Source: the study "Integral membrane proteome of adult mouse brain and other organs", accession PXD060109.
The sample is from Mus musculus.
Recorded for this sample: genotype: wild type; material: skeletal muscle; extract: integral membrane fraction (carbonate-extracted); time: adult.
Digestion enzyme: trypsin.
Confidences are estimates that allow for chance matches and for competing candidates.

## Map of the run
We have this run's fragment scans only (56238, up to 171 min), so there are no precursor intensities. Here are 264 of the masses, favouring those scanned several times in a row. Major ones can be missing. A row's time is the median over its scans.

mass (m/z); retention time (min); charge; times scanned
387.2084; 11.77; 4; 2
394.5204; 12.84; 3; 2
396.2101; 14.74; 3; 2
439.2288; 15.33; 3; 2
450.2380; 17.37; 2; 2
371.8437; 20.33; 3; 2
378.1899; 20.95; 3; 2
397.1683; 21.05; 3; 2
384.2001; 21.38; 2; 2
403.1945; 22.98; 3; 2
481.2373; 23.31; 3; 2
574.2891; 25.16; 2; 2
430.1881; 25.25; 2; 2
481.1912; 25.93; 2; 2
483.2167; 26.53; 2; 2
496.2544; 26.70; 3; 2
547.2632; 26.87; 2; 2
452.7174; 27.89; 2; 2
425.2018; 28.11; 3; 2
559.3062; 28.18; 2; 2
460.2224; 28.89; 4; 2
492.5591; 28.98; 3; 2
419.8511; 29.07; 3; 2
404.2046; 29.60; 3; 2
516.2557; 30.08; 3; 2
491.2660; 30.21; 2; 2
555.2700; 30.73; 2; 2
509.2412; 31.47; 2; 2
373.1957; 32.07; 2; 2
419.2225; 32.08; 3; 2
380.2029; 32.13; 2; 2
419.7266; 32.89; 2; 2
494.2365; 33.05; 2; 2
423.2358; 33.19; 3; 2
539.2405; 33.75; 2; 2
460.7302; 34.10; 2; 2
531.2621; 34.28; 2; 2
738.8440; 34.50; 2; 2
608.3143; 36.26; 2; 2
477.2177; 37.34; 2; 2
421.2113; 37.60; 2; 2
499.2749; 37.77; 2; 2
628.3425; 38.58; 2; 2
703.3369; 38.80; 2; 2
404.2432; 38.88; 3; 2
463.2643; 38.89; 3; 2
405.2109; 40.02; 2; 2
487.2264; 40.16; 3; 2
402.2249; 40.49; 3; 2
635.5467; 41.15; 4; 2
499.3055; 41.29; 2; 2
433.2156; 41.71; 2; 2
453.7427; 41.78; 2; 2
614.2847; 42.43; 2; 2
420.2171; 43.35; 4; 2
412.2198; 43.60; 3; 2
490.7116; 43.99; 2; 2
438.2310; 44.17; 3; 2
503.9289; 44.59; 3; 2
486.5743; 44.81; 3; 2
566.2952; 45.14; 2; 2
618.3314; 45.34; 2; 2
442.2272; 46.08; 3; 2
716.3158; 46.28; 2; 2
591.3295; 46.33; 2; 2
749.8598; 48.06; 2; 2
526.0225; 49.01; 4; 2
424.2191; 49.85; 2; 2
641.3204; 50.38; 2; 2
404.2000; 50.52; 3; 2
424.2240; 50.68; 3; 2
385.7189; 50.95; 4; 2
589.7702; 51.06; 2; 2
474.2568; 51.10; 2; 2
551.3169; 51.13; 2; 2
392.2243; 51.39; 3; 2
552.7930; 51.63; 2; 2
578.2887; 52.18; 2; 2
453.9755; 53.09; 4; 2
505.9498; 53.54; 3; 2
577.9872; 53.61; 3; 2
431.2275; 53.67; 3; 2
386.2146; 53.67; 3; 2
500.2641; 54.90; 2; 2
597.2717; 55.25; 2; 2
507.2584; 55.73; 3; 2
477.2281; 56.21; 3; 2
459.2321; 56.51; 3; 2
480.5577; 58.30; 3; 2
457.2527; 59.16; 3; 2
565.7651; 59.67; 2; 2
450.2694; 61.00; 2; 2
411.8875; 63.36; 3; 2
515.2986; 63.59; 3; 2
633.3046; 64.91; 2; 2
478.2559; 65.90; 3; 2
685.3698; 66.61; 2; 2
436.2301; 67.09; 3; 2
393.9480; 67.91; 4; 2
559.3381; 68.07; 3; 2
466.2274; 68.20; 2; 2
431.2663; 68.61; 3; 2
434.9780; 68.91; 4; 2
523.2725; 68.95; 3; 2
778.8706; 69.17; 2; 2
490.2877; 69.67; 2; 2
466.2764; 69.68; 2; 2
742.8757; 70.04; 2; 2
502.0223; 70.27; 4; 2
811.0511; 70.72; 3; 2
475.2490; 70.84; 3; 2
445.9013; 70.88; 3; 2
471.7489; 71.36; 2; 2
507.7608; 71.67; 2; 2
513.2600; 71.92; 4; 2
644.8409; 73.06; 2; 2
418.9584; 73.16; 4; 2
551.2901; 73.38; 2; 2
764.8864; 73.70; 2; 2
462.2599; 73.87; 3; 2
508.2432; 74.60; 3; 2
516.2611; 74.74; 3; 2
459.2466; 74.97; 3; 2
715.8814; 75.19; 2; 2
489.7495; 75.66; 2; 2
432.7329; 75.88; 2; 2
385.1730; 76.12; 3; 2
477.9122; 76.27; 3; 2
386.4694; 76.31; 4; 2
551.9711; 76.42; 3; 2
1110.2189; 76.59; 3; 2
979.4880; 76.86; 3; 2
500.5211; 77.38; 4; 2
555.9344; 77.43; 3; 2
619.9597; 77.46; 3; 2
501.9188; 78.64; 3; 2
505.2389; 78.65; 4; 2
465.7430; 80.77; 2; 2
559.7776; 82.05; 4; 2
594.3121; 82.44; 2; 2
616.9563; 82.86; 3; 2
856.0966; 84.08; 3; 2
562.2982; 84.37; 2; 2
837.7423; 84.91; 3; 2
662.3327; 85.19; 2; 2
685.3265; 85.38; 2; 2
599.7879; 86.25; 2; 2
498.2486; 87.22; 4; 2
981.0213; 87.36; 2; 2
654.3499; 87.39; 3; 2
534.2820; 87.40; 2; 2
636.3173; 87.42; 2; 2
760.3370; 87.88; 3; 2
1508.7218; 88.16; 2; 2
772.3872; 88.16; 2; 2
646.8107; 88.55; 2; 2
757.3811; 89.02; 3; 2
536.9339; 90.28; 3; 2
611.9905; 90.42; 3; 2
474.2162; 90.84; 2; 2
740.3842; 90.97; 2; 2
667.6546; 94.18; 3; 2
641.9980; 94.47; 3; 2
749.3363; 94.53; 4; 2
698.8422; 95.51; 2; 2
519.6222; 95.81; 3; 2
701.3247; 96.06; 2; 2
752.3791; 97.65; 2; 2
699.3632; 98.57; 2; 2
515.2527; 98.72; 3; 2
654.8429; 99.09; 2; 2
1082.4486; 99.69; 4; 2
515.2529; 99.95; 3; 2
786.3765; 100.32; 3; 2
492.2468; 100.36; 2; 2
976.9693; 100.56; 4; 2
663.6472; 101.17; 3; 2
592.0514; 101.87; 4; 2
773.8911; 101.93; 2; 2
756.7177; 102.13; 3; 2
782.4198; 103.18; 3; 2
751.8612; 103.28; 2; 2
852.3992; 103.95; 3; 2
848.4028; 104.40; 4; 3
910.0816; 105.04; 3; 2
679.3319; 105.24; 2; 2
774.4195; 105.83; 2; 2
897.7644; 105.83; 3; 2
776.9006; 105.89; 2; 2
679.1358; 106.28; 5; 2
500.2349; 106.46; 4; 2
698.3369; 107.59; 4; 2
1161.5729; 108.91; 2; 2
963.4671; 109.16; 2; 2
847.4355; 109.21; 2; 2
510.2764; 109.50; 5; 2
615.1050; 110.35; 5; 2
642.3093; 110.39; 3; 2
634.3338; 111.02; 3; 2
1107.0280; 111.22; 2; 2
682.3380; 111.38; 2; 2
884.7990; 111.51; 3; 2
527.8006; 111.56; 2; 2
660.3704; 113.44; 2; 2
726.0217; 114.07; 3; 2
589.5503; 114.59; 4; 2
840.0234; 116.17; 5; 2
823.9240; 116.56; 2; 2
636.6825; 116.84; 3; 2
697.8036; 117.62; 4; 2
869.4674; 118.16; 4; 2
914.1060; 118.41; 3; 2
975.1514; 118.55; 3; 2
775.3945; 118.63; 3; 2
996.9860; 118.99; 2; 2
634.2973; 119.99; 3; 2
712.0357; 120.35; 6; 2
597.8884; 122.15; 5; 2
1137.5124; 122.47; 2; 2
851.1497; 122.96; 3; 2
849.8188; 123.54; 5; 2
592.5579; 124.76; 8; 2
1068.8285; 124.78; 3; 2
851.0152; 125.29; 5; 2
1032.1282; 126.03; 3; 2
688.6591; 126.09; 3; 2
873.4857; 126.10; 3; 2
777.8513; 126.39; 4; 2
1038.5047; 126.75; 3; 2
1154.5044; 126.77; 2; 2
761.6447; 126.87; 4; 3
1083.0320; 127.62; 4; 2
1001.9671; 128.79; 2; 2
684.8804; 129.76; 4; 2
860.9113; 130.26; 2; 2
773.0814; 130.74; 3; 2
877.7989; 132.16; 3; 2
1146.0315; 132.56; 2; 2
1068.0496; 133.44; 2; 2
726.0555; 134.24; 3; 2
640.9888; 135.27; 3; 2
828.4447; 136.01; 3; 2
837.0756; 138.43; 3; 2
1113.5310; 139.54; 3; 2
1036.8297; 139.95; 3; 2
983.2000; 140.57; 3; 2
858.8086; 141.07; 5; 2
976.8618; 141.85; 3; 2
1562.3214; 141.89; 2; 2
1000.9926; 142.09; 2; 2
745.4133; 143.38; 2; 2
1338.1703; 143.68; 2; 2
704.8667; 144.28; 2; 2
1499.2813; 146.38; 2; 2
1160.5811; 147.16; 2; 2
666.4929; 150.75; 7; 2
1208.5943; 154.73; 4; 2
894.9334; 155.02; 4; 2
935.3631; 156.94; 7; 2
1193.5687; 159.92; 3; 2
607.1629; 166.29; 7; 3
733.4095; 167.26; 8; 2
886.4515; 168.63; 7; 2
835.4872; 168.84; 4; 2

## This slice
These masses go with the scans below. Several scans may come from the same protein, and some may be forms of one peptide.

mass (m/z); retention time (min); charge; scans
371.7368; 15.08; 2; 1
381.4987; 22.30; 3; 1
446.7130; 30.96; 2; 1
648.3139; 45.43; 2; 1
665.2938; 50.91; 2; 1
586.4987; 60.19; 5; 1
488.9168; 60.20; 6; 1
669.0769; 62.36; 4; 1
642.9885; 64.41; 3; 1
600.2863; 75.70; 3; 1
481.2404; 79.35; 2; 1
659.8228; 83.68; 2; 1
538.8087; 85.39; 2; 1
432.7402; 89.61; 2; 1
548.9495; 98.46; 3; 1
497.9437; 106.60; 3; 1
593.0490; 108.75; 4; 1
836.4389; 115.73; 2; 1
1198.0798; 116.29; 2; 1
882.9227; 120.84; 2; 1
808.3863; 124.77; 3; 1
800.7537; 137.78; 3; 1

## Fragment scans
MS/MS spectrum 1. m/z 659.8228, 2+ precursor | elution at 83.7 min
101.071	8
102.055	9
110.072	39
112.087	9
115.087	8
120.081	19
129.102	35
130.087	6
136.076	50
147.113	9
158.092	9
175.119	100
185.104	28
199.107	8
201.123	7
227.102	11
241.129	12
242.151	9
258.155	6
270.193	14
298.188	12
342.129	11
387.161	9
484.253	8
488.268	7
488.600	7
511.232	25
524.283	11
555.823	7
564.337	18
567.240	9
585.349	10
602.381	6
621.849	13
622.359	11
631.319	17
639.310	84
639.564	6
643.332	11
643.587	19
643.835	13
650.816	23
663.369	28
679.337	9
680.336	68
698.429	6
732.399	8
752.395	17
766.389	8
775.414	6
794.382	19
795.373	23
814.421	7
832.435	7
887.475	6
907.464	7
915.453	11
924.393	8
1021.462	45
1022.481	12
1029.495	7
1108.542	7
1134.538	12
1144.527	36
Likeliest peptide: (+27.99)-RLPEDLYNDR (0.80); or something else (0.20)
Source protein: Cytochrome b-c1 complex subunit 7 (Uqcrb, Q9D855), if the peptide is right
Matched peaks:
ion	m/z
y1	175.119
y5	680.336
y6	795.373
y7	924.393
y8	1021.462
y8^2	511.232
y9	1134.538
b1	185.104
b2	298.188
b4	524.283
b5	639.310
b6	752.395
b7	915.453
b8	1029.495
b9	1144.527
y1-17	158.092
y3-17	387.161
a2	270.193
p-18^2	650.816
internal-PE-28	199.107
internal-PE	227.102
internal-PED	342.129
immonium E	102.055
immonium R-17	112.087
immonium Y	136.076

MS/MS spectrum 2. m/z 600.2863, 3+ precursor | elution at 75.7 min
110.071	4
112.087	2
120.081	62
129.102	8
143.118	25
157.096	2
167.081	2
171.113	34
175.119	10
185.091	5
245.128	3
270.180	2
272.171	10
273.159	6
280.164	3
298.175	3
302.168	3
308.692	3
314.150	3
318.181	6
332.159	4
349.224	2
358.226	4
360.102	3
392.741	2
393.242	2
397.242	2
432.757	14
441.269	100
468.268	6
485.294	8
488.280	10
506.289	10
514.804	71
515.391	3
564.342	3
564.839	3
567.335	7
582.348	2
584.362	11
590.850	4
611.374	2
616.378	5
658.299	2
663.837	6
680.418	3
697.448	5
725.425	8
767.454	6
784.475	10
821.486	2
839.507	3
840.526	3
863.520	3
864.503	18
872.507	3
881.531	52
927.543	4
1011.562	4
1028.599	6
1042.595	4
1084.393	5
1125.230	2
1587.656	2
Likeliest peptide: (+27.99)-DDTLHETEDVKEAIR (0.25); or DDT(+27.99)LHETEDVKEAIR (0.10); or something else (0.65)
The peaks do not settle the modification site.
Source protein: Cytochrome b-c1 complex subunit 7 (Uqcrb, Q9D855), if the peptide is right
Matched peaks (first sequence):
ion	m/z
y1	175.119
y4	488.280
y5	616.378
y5^2	308.692
y6^2	358.226
y11^2	663.837
b3	360.102
b9	1084.393
y6-18^2	349.224
immonium H	110.071
immonium R-17	112.087

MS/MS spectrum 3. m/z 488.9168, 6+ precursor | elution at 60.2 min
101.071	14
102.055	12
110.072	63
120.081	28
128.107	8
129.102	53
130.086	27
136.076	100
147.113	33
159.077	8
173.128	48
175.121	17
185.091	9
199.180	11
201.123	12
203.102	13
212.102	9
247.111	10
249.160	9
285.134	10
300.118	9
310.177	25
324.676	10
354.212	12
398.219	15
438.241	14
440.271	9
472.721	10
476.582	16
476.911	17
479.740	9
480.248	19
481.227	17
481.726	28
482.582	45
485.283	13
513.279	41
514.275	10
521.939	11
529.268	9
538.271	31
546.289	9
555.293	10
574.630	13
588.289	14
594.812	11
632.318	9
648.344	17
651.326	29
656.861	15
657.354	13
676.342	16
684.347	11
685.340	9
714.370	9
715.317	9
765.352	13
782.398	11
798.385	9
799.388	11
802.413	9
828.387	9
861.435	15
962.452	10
Likeliest peptide: VREQYTTVTEGTHIERPENQHIYK (0.90)
Source protein: Gamma-sarcoglycan (Sgcg, P82348)
Matched peaks:
ion	m/z
y1	147.113
y2	310.177
y6	802.413
y12^2	782.398
y12^3	521.939
y14^2	861.435
y14^3	574.630
y16^3	651.326
y17^3	684.347
b4	513.279
b5	676.342
y1-18	129.102
y1-17	130.086
b2-17^2	120.081
b8-18^2	480.248
a4	485.283
a5	648.344
internal-GT	159.077
internal-TV-28	173.128
internal-TT-18	185.091
internal-TV	201.123
internal-TT	203.102
immonium Q	101.071
immonium E	102.055
immonium H	110.072
immonium Y	136.076

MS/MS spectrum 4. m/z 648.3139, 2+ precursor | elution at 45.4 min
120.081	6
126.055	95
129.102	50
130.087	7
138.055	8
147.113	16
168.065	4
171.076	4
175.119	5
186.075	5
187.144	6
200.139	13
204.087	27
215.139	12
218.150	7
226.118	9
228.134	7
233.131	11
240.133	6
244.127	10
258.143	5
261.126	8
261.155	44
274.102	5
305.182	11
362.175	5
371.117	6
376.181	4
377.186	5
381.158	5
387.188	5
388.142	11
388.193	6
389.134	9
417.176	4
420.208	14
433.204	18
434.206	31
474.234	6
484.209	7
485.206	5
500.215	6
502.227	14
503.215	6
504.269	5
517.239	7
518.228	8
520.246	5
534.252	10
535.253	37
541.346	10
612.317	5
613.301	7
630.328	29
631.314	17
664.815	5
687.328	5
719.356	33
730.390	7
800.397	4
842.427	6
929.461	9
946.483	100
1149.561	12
Likeliest peptide: (-17.03)-QQQQLGEEPQK (0.60); or something else (0.40)
Source protein: Semaphorin-3C (Sema3c, Q62181), if the peptide is right
Matched peaks:
ion	m/z
y1	147.113
y6	687.328
y1-18	129.102
y1-17	130.087
y2-17	258.143

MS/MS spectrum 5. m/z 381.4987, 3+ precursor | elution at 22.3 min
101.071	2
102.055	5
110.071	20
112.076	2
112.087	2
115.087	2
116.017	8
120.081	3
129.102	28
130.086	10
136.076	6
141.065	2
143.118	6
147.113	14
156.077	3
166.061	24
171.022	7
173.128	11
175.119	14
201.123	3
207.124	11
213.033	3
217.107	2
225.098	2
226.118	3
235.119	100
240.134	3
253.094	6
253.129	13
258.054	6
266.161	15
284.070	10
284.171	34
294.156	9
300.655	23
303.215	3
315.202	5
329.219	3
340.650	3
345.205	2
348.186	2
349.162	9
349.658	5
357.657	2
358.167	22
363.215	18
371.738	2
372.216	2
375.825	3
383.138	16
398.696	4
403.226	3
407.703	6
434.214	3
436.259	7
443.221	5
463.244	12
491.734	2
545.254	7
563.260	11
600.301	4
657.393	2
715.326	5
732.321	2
Likeliest peptide: C(+57.02)N(-17.03)AVDHC(+57.02)KR (0.90)
Source protein: Prosaposin (Psap, Q61207)
Matched peaks:
ion	m/z
y1	175.119
y2	303.215
y3	463.244
y4	600.301
y4^2	300.655
y5	715.326
y5^2	358.167
y6^2	407.703
y7^2	443.221
y8^2	491.734
b2	258.054
y5-18^2	349.162
y5-17^2	349.658
y6-18^2	398.696
y7-18^2	434.214
p-17^3	375.825
immonium H	110.071
immonium R-17	112.087

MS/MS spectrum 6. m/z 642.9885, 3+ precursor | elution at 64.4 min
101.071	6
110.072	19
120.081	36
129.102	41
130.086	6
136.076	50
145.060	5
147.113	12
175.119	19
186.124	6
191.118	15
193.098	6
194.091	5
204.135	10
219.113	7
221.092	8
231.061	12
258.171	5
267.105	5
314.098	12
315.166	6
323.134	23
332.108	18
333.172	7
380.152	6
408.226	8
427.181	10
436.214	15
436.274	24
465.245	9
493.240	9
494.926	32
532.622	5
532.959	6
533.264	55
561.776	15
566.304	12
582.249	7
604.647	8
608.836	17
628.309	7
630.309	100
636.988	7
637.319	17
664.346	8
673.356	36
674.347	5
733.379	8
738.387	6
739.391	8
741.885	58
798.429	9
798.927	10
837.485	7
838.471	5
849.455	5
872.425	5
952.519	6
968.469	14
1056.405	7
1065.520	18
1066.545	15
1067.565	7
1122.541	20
Likeliest peptide: DDTLHETEDVKEAIRR (0.99)
Source protein: Cytochrome b-c1 complex subunit 7 (Uqcrb, Q9D855)
Matched peaks:
ion	m/z
y1	175.119
y4^2	258.171
y7^2	436.274
y10^2	608.836
y11^2	673.356
y12^2	741.885
y13^2	798.429
y13^3	532.622
y14^3	566.304
y15^3	604.647
b2	231.061
b3	332.108
b5	582.249
b9	1056.405
y11-18^2	664.346
y12-17^2	733.379
b3-18	314.098
b4-18	427.181
p-18^3	636.988
p-17^3	637.319
immonium H	110.072
y13^3 M+1	532.959
y13^2 M+1	798.927

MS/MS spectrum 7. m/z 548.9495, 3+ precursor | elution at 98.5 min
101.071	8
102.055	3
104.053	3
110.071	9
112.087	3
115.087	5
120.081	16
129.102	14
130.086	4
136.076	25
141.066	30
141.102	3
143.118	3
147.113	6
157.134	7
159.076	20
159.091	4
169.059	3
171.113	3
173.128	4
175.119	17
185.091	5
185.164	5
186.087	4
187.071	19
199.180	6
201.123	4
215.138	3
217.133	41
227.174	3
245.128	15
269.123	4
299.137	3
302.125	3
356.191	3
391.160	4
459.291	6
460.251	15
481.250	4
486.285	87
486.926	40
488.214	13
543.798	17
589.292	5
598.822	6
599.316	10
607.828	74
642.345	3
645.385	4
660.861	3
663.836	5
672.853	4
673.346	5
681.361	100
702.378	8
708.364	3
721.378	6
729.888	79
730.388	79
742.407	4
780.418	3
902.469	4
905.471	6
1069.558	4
Likeliest peptide: ADPFQDLRLESPTR (0.99)
Source protein: Gamma-sarcoglycan (Sgcg, P82348)
Matched peaks:
ion	m/z
y1	175.119
y4	460.251
y5	589.292
y6	702.378
y8^2	486.285
y9^2	543.798
y10^2	607.828
y11^2	681.361
y12^2	729.888
y12^3	486.926
b2	187.071
y3-17	356.191
y9-17	1069.558
y10-18^2	598.822
y10-17^2	599.316
y11-17^2	672.853
y12-17^2	721.378
b2-18	169.059
a2	159.076
internal-SP	185.091
internal-PF-28	217.133
internal-PF	245.128
internal-FQD	391.160
internal-DPFQ	488.214
immonium Q	101.071
immonium E	102.055
immonium R-17	112.087
immonium F	120.081
y12^2 M+1	730.388

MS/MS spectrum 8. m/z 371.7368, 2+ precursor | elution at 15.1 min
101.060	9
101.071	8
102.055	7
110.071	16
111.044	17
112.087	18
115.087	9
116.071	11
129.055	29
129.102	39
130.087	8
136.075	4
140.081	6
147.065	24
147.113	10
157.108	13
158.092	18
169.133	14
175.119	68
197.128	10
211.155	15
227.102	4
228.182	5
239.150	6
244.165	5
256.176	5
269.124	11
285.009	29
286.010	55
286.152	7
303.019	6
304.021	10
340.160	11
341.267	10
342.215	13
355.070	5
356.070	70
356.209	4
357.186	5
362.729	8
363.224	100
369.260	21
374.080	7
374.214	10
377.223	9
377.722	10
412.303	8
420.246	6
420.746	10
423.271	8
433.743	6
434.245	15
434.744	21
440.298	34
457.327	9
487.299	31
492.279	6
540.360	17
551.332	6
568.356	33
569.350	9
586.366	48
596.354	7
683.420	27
Likeliest peptide: RVLAAGR (0.99)
Source protein: Potassium channel subfamily K member 6 (Kcnk6, Q3TBV4)
Matched peaks:
ion	m/z
y1	175.119
y4	374.214
y5	487.299
y6	586.366
b2	256.176
b3	369.260
b4	440.298
b6	568.356
y1-18	157.108
y1-17	158.092
y3-17	286.152
y4-17	357.186
b2-17	239.150
b4-17	423.271
b6-17	551.332
a2	228.182
a3	341.267
a4	412.303
a6	540.360
p-18^2	362.729
p-17^2	363.224
immonium R-17	112.087

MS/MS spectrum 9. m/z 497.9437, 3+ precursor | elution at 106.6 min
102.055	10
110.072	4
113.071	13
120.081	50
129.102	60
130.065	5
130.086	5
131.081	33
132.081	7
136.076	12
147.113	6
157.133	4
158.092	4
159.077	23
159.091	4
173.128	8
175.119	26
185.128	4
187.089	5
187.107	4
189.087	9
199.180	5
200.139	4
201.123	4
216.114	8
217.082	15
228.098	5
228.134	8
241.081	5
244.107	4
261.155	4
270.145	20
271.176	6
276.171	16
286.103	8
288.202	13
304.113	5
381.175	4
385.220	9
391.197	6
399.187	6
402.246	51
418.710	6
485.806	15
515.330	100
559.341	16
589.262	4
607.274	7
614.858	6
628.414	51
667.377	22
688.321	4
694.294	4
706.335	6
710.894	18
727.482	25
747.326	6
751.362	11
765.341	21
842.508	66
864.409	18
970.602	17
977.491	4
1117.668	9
Likeliest peptide: ASSEFKDVLLNLR (0.99)
Source protein: Wolframin (Wfs1, P56695)
Matched peaks:
ion	m/z
y1	175.119
y2	288.202
y3	402.246
y4	515.330
y5	628.414
y6	727.482
y7	842.508
y8	970.602
y8^2	485.806
y9	1117.668
y9^2	559.341
y11^2	667.377
y12^2	710.894
b2	159.077
b7	765.341
b8	864.409
b9	977.491
y1-17	158.092
y2-17	271.176
y3-17	385.220
y10-18^2	614.858
b3-18	228.098
b7-18	747.326
a2	131.081
internal-SE-28	189.087
internal-LN-28	200.139
internal-SE	217.082
internal-LN	228.134
internal-FK	276.171
internal-SSE-18	286.103
internal-SSE	304.113
internal-FKD	391.197
immonium E	102.055
immonium F	120.081

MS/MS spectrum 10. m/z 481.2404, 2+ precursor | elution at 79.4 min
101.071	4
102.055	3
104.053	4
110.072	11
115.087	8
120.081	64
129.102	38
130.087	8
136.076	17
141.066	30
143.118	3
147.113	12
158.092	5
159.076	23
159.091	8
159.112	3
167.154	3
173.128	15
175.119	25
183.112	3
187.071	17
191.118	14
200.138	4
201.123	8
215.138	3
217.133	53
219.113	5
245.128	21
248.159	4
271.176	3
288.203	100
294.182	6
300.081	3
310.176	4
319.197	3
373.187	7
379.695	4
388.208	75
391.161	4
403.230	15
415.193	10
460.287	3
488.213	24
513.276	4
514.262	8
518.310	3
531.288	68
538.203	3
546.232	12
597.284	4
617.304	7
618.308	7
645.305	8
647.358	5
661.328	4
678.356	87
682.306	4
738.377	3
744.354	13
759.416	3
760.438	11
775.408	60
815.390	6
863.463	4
Compared with scan 7, the neutral mass is about 683.36 Da lighter. Shared peaks include that scan's b2 and y1. Moved by the same mass, divided by the ion's charge: scan 7's y12^2 to 388.208 (y6^2 here).
Likeliest peptide: ADPFQDLR (0.99)
Source protein: Gamma-sarcoglycan (Sgcg, P82348)
Matched peaks:
ion	m/z
y1	175.119
y2	288.203
y3	403.230
y4	531.288
y5	678.356
y6	775.408
y6^2	388.208
b2	187.071
y1-17	158.092
y2-17	271.176
y4-18	513.276
y4-17	514.262
y5-17	661.328
y6-17^2	379.695
a2	159.076
internal-PF-28	217.133
internal-PF	245.128
internal-PFQ	373.187
internal-FQD	391.161
internal-DPFQ	488.213
immonium Q	101.071
immonium F	120.081

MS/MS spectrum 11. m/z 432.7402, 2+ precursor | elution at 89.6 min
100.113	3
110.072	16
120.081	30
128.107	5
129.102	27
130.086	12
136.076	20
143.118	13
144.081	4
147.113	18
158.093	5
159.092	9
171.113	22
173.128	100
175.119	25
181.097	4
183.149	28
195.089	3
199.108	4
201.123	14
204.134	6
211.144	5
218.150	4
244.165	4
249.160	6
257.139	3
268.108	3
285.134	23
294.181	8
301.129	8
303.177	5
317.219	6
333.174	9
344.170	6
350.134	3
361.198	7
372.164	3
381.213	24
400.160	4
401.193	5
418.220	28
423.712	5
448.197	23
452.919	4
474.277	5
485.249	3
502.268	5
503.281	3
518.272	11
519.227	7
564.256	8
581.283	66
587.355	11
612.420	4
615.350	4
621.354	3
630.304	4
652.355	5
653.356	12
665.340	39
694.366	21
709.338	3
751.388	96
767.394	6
Likeliest peptide: IGIYGWR (0.99)
Source protein: Gamma-sarcoglycan (Sgcg, P82348)
Matched peaks:
ion	m/z
y1	175.119
y2	361.198
y3	418.220
y4	581.283
y5	694.366
y6	751.388
b2	171.113
y1-17	158.093
y2-17	344.170
y3-17	401.193
y4-17	564.256
a2	143.118
immonium Y	136.076
immonium W	159.092

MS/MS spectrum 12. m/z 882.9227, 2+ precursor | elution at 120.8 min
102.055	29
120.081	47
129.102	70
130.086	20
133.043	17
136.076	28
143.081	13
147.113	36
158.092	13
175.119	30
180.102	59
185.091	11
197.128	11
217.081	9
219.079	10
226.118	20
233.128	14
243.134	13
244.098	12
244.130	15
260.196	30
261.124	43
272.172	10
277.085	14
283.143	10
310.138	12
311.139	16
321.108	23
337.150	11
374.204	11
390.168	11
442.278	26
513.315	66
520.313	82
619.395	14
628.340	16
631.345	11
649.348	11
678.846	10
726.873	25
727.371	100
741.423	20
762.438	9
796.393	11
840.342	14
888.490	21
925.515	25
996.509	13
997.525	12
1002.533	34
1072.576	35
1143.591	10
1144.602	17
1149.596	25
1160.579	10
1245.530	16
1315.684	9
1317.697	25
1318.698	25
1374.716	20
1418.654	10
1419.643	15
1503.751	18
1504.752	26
Likeliest peptide: (+27.99)-YEEDKFYLEPYLK (0.90)
Source protein: Cytochrome b-c1 complex subunit 7 (Uqcrb, Q9D855)
Matched peaks:
ion	m/z
y1	147.113
y2	260.196
y4	520.313
y5	649.348
y6	762.438
y8	1072.576
y10	1315.684
b2	321.108
b6	840.342
b9	1245.530
y1-18	129.102
y1-17	130.086
y5-18	631.345
internal-PYL	374.204
internal-EPY	390.168
immonium E	102.055
immonium F	120.081
immonium Y	136.076

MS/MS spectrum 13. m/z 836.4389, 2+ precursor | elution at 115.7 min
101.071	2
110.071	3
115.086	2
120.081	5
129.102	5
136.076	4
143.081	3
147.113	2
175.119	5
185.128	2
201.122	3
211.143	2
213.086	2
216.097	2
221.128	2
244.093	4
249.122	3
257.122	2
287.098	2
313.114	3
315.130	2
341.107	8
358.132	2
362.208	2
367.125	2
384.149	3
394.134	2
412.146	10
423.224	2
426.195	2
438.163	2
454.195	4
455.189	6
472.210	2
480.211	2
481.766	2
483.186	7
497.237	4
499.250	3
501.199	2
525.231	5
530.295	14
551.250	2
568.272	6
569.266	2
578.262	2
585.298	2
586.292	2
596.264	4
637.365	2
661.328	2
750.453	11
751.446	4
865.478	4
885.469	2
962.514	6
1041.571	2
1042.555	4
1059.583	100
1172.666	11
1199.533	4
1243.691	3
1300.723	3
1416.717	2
Likeliest peptide: unassigned

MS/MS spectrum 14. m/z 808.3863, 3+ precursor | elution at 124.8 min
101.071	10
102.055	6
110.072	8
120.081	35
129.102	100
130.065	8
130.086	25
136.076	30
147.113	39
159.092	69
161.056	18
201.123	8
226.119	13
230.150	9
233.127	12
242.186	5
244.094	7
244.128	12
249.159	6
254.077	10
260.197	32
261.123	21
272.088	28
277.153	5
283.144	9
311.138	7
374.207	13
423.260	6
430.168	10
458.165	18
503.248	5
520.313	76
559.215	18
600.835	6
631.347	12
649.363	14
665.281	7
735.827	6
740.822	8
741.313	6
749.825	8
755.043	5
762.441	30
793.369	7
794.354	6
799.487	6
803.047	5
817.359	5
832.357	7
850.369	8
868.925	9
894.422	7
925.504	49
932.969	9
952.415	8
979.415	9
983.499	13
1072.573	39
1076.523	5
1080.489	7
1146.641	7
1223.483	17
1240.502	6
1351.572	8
Compared with scan 12, this peptide measures about 658.31 Da heavier. The peaks in common include scan 12's y1, y2, y4, y5, y6 and y8. Shifted by that mass: that scan's b2 to 979.415 (b7 here).
Likeliest peptide: (+27.99)-DQWTKYEEDKFYLEPYLK (0.85); or something else (0.15)
Source protein: Cytochrome b-c1 complex subunit 7 (Uqcrb, Q9D855)
Matched peaks:
ion	m/z
y1	147.113
y2	260.197
y3	423.260
y4	520.313
y5	649.363
y6	762.441
y7	925.504
y8	1072.573
y9^2	600.835
y13^2	868.925
y14^2	932.969
y15^2	983.499
y16^2	1076.523
b2	272.088
b3	458.165
b4	559.215
b6	850.369
b7	979.415
b9	1223.483
b10	1351.572
b11^2	749.825
b14^2	952.415
y1-18	129.102
y1-17	130.086
y2-18	242.186
y5-18	631.347
b2-18	254.077
b6-18	832.357
b11-18^2	740.822
b11-17^2	741.313
a2	244.094
a3	430.168
internal-TK	230.150
internal-PY-28	233.127
internal-DK	244.128
internal-YL-28	249.159
internal-PY	261.123
internal-YL	277.153
internal-FY-28	283.144
internal-FY	311.138
internal-PYL	374.207
internal-YLEP	503.248
immonium Q	101.071
immonium E	102.055
immonium F	120.081
immonium Y	136.076
immonium W	159.092

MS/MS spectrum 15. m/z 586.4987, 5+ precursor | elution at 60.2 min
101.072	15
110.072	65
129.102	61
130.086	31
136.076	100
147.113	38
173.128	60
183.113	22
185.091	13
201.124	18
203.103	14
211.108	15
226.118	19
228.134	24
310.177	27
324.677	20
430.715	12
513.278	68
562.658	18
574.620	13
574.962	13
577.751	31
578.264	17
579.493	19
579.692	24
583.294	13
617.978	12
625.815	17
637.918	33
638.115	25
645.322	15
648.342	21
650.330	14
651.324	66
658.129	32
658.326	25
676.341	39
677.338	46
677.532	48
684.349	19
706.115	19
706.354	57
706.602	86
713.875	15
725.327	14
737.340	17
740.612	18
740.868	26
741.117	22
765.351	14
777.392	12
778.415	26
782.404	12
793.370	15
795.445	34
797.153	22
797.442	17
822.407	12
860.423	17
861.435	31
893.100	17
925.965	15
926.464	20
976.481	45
Same neutral mass as scan 3, in a different charge state and at about the same time. The peaks in common include that scan's b4, b5, y1, y2, y12^2, y14^2, y16^3 and y17^3.
Likeliest peptide: VREQYTTVTEGTHIERPENQHIYK (0.90)
Source protein: Gamma-sarcoglycan (Sgcg, P82348)
Matched peaks:
ion	m/z
y1	147.113
y2	310.177
y11^2	713.875
y12^2	782.404
y14^2	861.435
y15^2	925.965
y16^2	976.481
y16^3	651.324
y17^3	684.349
b4	513.278
b5	676.341
b6	777.392
y1-18	129.102
y1-17	130.086
b5-18	658.326
b7-18	860.423
b7-18^2	430.715
a5	648.342
immonium Q	101.072
immonium H	110.072
immonium Y	136.076
y15^2 M+1	926.464

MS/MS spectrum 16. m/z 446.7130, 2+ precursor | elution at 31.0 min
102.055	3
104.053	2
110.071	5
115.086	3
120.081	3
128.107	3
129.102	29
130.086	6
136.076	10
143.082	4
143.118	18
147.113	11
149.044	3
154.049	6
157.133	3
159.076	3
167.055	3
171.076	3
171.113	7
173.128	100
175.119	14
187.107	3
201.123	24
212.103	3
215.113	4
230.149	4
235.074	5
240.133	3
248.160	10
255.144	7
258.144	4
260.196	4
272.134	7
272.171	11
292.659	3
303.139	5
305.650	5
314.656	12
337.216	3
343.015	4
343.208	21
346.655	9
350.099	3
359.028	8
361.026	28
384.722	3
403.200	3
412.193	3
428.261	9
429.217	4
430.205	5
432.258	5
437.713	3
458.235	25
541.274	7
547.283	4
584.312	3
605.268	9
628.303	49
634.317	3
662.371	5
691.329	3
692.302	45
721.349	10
Likeliest peptide: SLSM(+15.99)DAPR (0.99)
Source protein: Gamma-sarcoglycan (Sgcg, P82348)
Matched peaks:
ion	m/z
y1	175.119
y2	272.171
y3	343.208
y4	458.235
y5	605.268
y5^2	303.139
y6	692.302
y6^2	346.655
y7^2	403.200
b2	201.123
y2-17	255.144
y5-64	541.274
y6-64	628.303
y6-64^2	314.656
a2	173.128
internal-SM(+15.99)	235.074
internal-SM(+15.99)D	350.099
immonium M	104.053

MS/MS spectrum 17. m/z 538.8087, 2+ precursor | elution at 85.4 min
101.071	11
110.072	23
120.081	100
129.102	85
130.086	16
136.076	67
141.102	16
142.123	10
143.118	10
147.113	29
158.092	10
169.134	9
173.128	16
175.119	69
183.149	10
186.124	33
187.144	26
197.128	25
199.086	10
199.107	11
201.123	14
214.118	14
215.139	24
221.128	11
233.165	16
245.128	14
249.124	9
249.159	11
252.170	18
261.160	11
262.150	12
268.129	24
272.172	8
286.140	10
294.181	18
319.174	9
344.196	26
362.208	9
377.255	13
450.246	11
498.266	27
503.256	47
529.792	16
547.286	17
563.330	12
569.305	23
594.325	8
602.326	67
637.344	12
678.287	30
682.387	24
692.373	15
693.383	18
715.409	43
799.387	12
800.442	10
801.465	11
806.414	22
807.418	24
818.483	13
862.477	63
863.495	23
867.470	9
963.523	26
Likeliest peptide: ITFLVAQER (0.99)
Source protein: Acetyl-CoA carboxylase 2 (Acacb, E9Q4Z2)
Matched peaks:
ion	m/z
y1	175.119
y4	503.256
y5	602.326
y6	715.409
y7	862.477
y8	963.523
b2	215.139
b3	362.208
y1-17	158.092
b2-18	197.128
b3-18	344.196
a2	187.144
immonium Q	101.071
immonium F	120.081

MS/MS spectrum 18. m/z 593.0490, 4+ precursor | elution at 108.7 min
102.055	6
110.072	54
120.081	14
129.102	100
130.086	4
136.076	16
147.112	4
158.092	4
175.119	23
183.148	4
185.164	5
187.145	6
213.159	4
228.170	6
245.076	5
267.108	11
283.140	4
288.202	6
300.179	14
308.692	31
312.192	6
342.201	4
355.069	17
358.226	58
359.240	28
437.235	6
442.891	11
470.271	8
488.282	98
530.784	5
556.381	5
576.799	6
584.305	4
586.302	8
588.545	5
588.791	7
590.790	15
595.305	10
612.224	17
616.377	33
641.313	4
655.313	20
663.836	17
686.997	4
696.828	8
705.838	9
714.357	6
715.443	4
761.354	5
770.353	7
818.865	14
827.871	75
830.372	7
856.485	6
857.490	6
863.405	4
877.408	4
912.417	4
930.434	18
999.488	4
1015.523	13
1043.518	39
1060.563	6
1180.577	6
Likeliest peptide: unknown

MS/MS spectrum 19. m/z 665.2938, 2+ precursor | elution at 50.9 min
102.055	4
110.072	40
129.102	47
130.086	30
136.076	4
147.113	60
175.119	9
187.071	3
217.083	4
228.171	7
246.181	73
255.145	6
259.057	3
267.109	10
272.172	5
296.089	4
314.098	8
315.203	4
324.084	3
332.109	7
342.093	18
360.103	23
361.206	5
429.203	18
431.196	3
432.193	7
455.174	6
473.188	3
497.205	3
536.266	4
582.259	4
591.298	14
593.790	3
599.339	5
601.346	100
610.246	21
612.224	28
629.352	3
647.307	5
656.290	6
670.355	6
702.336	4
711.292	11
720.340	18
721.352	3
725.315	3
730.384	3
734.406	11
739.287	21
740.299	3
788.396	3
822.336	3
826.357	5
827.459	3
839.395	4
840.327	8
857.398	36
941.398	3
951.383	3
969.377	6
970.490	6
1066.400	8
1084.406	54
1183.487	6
Likeliest peptide: (+27.99)-DDTLHETEDVK (0.90)
Source protein: Cytochrome b-c1 complex subunit 7 (Uqcrb, Q9D855)
Matched peaks:
ion	m/z
y1	147.113
y2	246.181
y3	361.206
y5	591.298
y6	720.340
y7	857.398
y7^2	429.203
y8	970.490
y9^2	536.266
b2	259.057
b3	360.103
b4	473.188
b5	610.246
b6	739.287
b8	969.377
b9	1084.406
y1-18	129.102
y1-17	130.086
y2-18	228.171
y6-18	702.336
y7-18	839.395
b3-18	342.093
b4-18	455.174
b9-18	1066.400
a3	332.109
a6	711.292
p-18^2	656.290
internal-DT	217.083
internal-HE	267.109
immonium E	102.055
immonium H	110.072

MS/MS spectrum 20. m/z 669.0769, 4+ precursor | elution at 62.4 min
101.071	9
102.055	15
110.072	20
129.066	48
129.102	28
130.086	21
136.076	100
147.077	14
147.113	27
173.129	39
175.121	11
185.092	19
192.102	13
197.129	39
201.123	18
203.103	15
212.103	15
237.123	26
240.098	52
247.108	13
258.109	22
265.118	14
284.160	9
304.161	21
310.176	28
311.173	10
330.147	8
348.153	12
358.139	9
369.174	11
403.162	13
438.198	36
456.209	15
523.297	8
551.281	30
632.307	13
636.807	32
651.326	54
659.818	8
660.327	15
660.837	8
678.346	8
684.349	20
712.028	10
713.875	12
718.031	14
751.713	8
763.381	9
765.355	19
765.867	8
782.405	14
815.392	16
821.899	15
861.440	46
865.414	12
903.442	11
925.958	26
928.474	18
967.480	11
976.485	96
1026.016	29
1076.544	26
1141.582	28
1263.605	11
Compared with scan 15, the neutral mass is about 255.18 Da lighter. The peaks in common include that scan's y2, y11^2, y12^2, y14^2, y15^2, y16^2, y16^3 and y17^3.
Likeliest peptide: EQYTTVTEGTHIERPENQHIYK (0.99)
Source protein: Gamma-sarcoglycan (Sgcg, P82348)
Matched peaks:
ion	m/z
y1	147.113
y2	310.176
y11^2	713.875
y12^2	782.405
y14^2	861.440
y15^2	925.958
y16^2	976.485
y16^3	651.326
y17^2	1026.016
y17^3	684.349
y18^2	1076.544
y18^3	718.031
y19^3	751.713
b2	258.109
y1-18	129.102
y1-17	130.086
y2-17^2	147.077
y16-18^2	967.480
b2-18	240.098
b3-18	403.162
a1	102.055
internal-TV-28	173.129
internal-TT-18	185.092
internal-TV	201.123
internal-TT	203.103
internal-YT-28	237.123
internal-YT-18	247.108
internal-YT	265.118
immonium Q	101.071
immonium H	110.072
immonium Y	136.076

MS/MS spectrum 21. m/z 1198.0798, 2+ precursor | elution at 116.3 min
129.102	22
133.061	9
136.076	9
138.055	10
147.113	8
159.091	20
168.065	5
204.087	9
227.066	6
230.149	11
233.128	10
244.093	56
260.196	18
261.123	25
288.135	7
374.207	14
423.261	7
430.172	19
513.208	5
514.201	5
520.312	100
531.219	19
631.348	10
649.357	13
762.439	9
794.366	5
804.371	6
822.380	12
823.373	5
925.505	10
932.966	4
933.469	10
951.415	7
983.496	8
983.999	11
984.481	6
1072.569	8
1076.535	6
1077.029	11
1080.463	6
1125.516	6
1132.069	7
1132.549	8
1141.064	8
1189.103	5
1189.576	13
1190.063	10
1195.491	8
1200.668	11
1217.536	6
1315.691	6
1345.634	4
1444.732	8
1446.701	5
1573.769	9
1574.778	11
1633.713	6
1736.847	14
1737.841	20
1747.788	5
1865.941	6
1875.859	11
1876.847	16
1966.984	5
Compared with scan 14, the neutral mass is about 27.99 Da lighter. Shared peaks include that scan's y4, y5, y6, y7, y8, y14^2, y15^2 and y16^2. Shifted by that mass: scan 14's b2 to 244.093, b3 to 430.172, b4 to 531.219, b6 to 822.380, b7 to 951.415.
Likeliest peptide: DQWTKYEEDKFYLEPYLK (0.99)
Source protein: Cytochrome b-c1 complex subunit 7 (Uqcrb, Q9D855)
Matched peaks:
ion	m/z
y1	147.113
y2	260.196
y3	423.261
y4	520.312
y5	649.357
y6	762.439
y7	925.505
y8	1072.569
y9	1200.668
y10	1315.691
y11	1444.732
y12	1573.769
y13	1736.847
y14^2	932.966
y15^2	983.496
y16^2	1076.535
b2	244.093
b3	430.172
b4	531.219
b6	822.380
b7	951.415
b8	1080.463
b9	1195.491
b12	1633.713
b14	1875.859
y1-18	129.102
y5-18	631.348
b2-17	227.066
b4-18	513.208
b6-18	804.371
p-17^2	1189.576
internal-TK	230.149
internal-PY-28	233.128
internal-PY	261.123
internal-WT	288.135
internal-PYL	374.207
immonium Y	136.076
immonium W	159.091
y14^2 M+1	933.469
y15^2 M+1	983.999
y16^2 M+1	1077.029
y12 M+1	1574.778
y13 M+1	1737.841
b14 M+1	1876.847

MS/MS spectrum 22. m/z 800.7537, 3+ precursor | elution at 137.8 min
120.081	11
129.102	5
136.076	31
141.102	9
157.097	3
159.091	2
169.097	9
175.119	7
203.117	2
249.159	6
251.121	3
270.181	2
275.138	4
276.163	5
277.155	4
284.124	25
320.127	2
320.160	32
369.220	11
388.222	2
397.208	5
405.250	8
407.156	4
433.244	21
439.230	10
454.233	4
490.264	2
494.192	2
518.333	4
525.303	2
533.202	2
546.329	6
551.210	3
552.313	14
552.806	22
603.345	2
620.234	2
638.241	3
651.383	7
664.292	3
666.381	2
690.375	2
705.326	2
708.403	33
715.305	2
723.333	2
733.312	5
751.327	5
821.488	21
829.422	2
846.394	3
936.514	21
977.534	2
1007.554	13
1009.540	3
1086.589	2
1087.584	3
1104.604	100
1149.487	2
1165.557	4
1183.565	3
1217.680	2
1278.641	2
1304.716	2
Likeliest peptide: GVYIIGSSGFDSIPADLGVLYTR (0.99)
Source protein: Saccharopine dehydrogenase-like oxidoreductase (Sccpdh, Q8R127)
Matched peaks:
ion	m/z
y1	175.119
y2	276.163
y3	439.230
y4	552.313
y5	651.383
y6	708.403
y7	821.488
y8	936.514
y9	1007.554
y10	1104.604
y10^2	552.806
y11	1217.680
y12	1304.716
b2	157.097
b3	320.160
b4	433.244
b5	546.329
b6	603.345
b7	690.375
b12	1183.565
y10-18	1086.589
y10-17	1087.584
b12-18	1165.557
b13-18	1278.641
a2	129.102
a4	405.250
a5	518.333
internal-PA-28	141.102
internal-PA	169.097
internal-YI-28	249.159
internal-LGV	270.181
internal-YI	277.155
internal-PAD	284.124
internal-GFD	320.127
internal-IPAD	397.208
internal-SGFD	407.156
internal-PADLG	454.233
immonium F	120.081
immonium Y	136.076

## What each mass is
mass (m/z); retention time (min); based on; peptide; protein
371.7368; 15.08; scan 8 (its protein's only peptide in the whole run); RVLAAGR; Kcnk6 (rests on one peptide)
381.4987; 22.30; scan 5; C(+57.02)N(-17.03)AVDHC(+57.02)KR; Psap
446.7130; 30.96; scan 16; SLSM(+15.99)DAPR; Sgcg
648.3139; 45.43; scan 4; (-17.03)-QQQQLGEEPQK (uncertain); Sema3c, if the peptide is right
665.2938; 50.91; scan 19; (+27.99)-DDTLHETEDVK; Uqcrb
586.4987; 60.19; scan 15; VREQYTTVTEGTHIERPENQHIYK; Sgcg
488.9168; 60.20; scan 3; VREQYTTVTEGTHIERPENQHIYK; Sgcg
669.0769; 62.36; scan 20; EQYTTVTEGTHIERPENQHIYK; Sgcg
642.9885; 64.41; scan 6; DDTLHETEDVKEAIRR; Uqcrb
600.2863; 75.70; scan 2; (+27.99)-DDTLHETEDVKEAIR (only a guess); Uqcrb, if the peptide is right
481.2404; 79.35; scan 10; ADPFQDLR; Sgcg
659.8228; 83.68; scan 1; (+27.99)-RLPEDLYNDR (uncertain); Uqcrb, if the peptide is right
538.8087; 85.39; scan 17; ITFLVAQER; Acacb
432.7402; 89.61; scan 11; IGIYGWR; Sgcg
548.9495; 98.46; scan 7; ADPFQDLRLESPTR; Sgcg
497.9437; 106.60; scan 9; ASSEFKDVLLNLR; Wfs1
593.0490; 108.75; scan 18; unassigned; -
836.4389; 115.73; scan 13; unassigned; -
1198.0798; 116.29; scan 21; DQWTKYEEDKFYLEPYLK; Uqcrb
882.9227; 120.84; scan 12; (+27.99)-YEEDKFYLEPYLK; Uqcrb
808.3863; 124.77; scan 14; (+27.99)-DQWTKYEEDKFYLEPYLK; Uqcrb
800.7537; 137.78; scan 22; GVYIIGSSGFDSIPADLGVLYTR; Sccpdh

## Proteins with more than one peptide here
- Scans 3, 7, 10, 11, 15, 16 and 20: 6 peptides of Gamma-sarcoglycan (Sgcg, P82348). These scans cover residues 2-32 and 186-207 of its 291 residues.
- Scans 6, 12, 14, 19 and 21: 4 peptides of Cytochrome b-c1 complex subunit 7 (Uqcrb, Q9D855). These scans cover residues 35-50 and 79-96 of its 111 residues. Scans 1 and 2 may belong here too.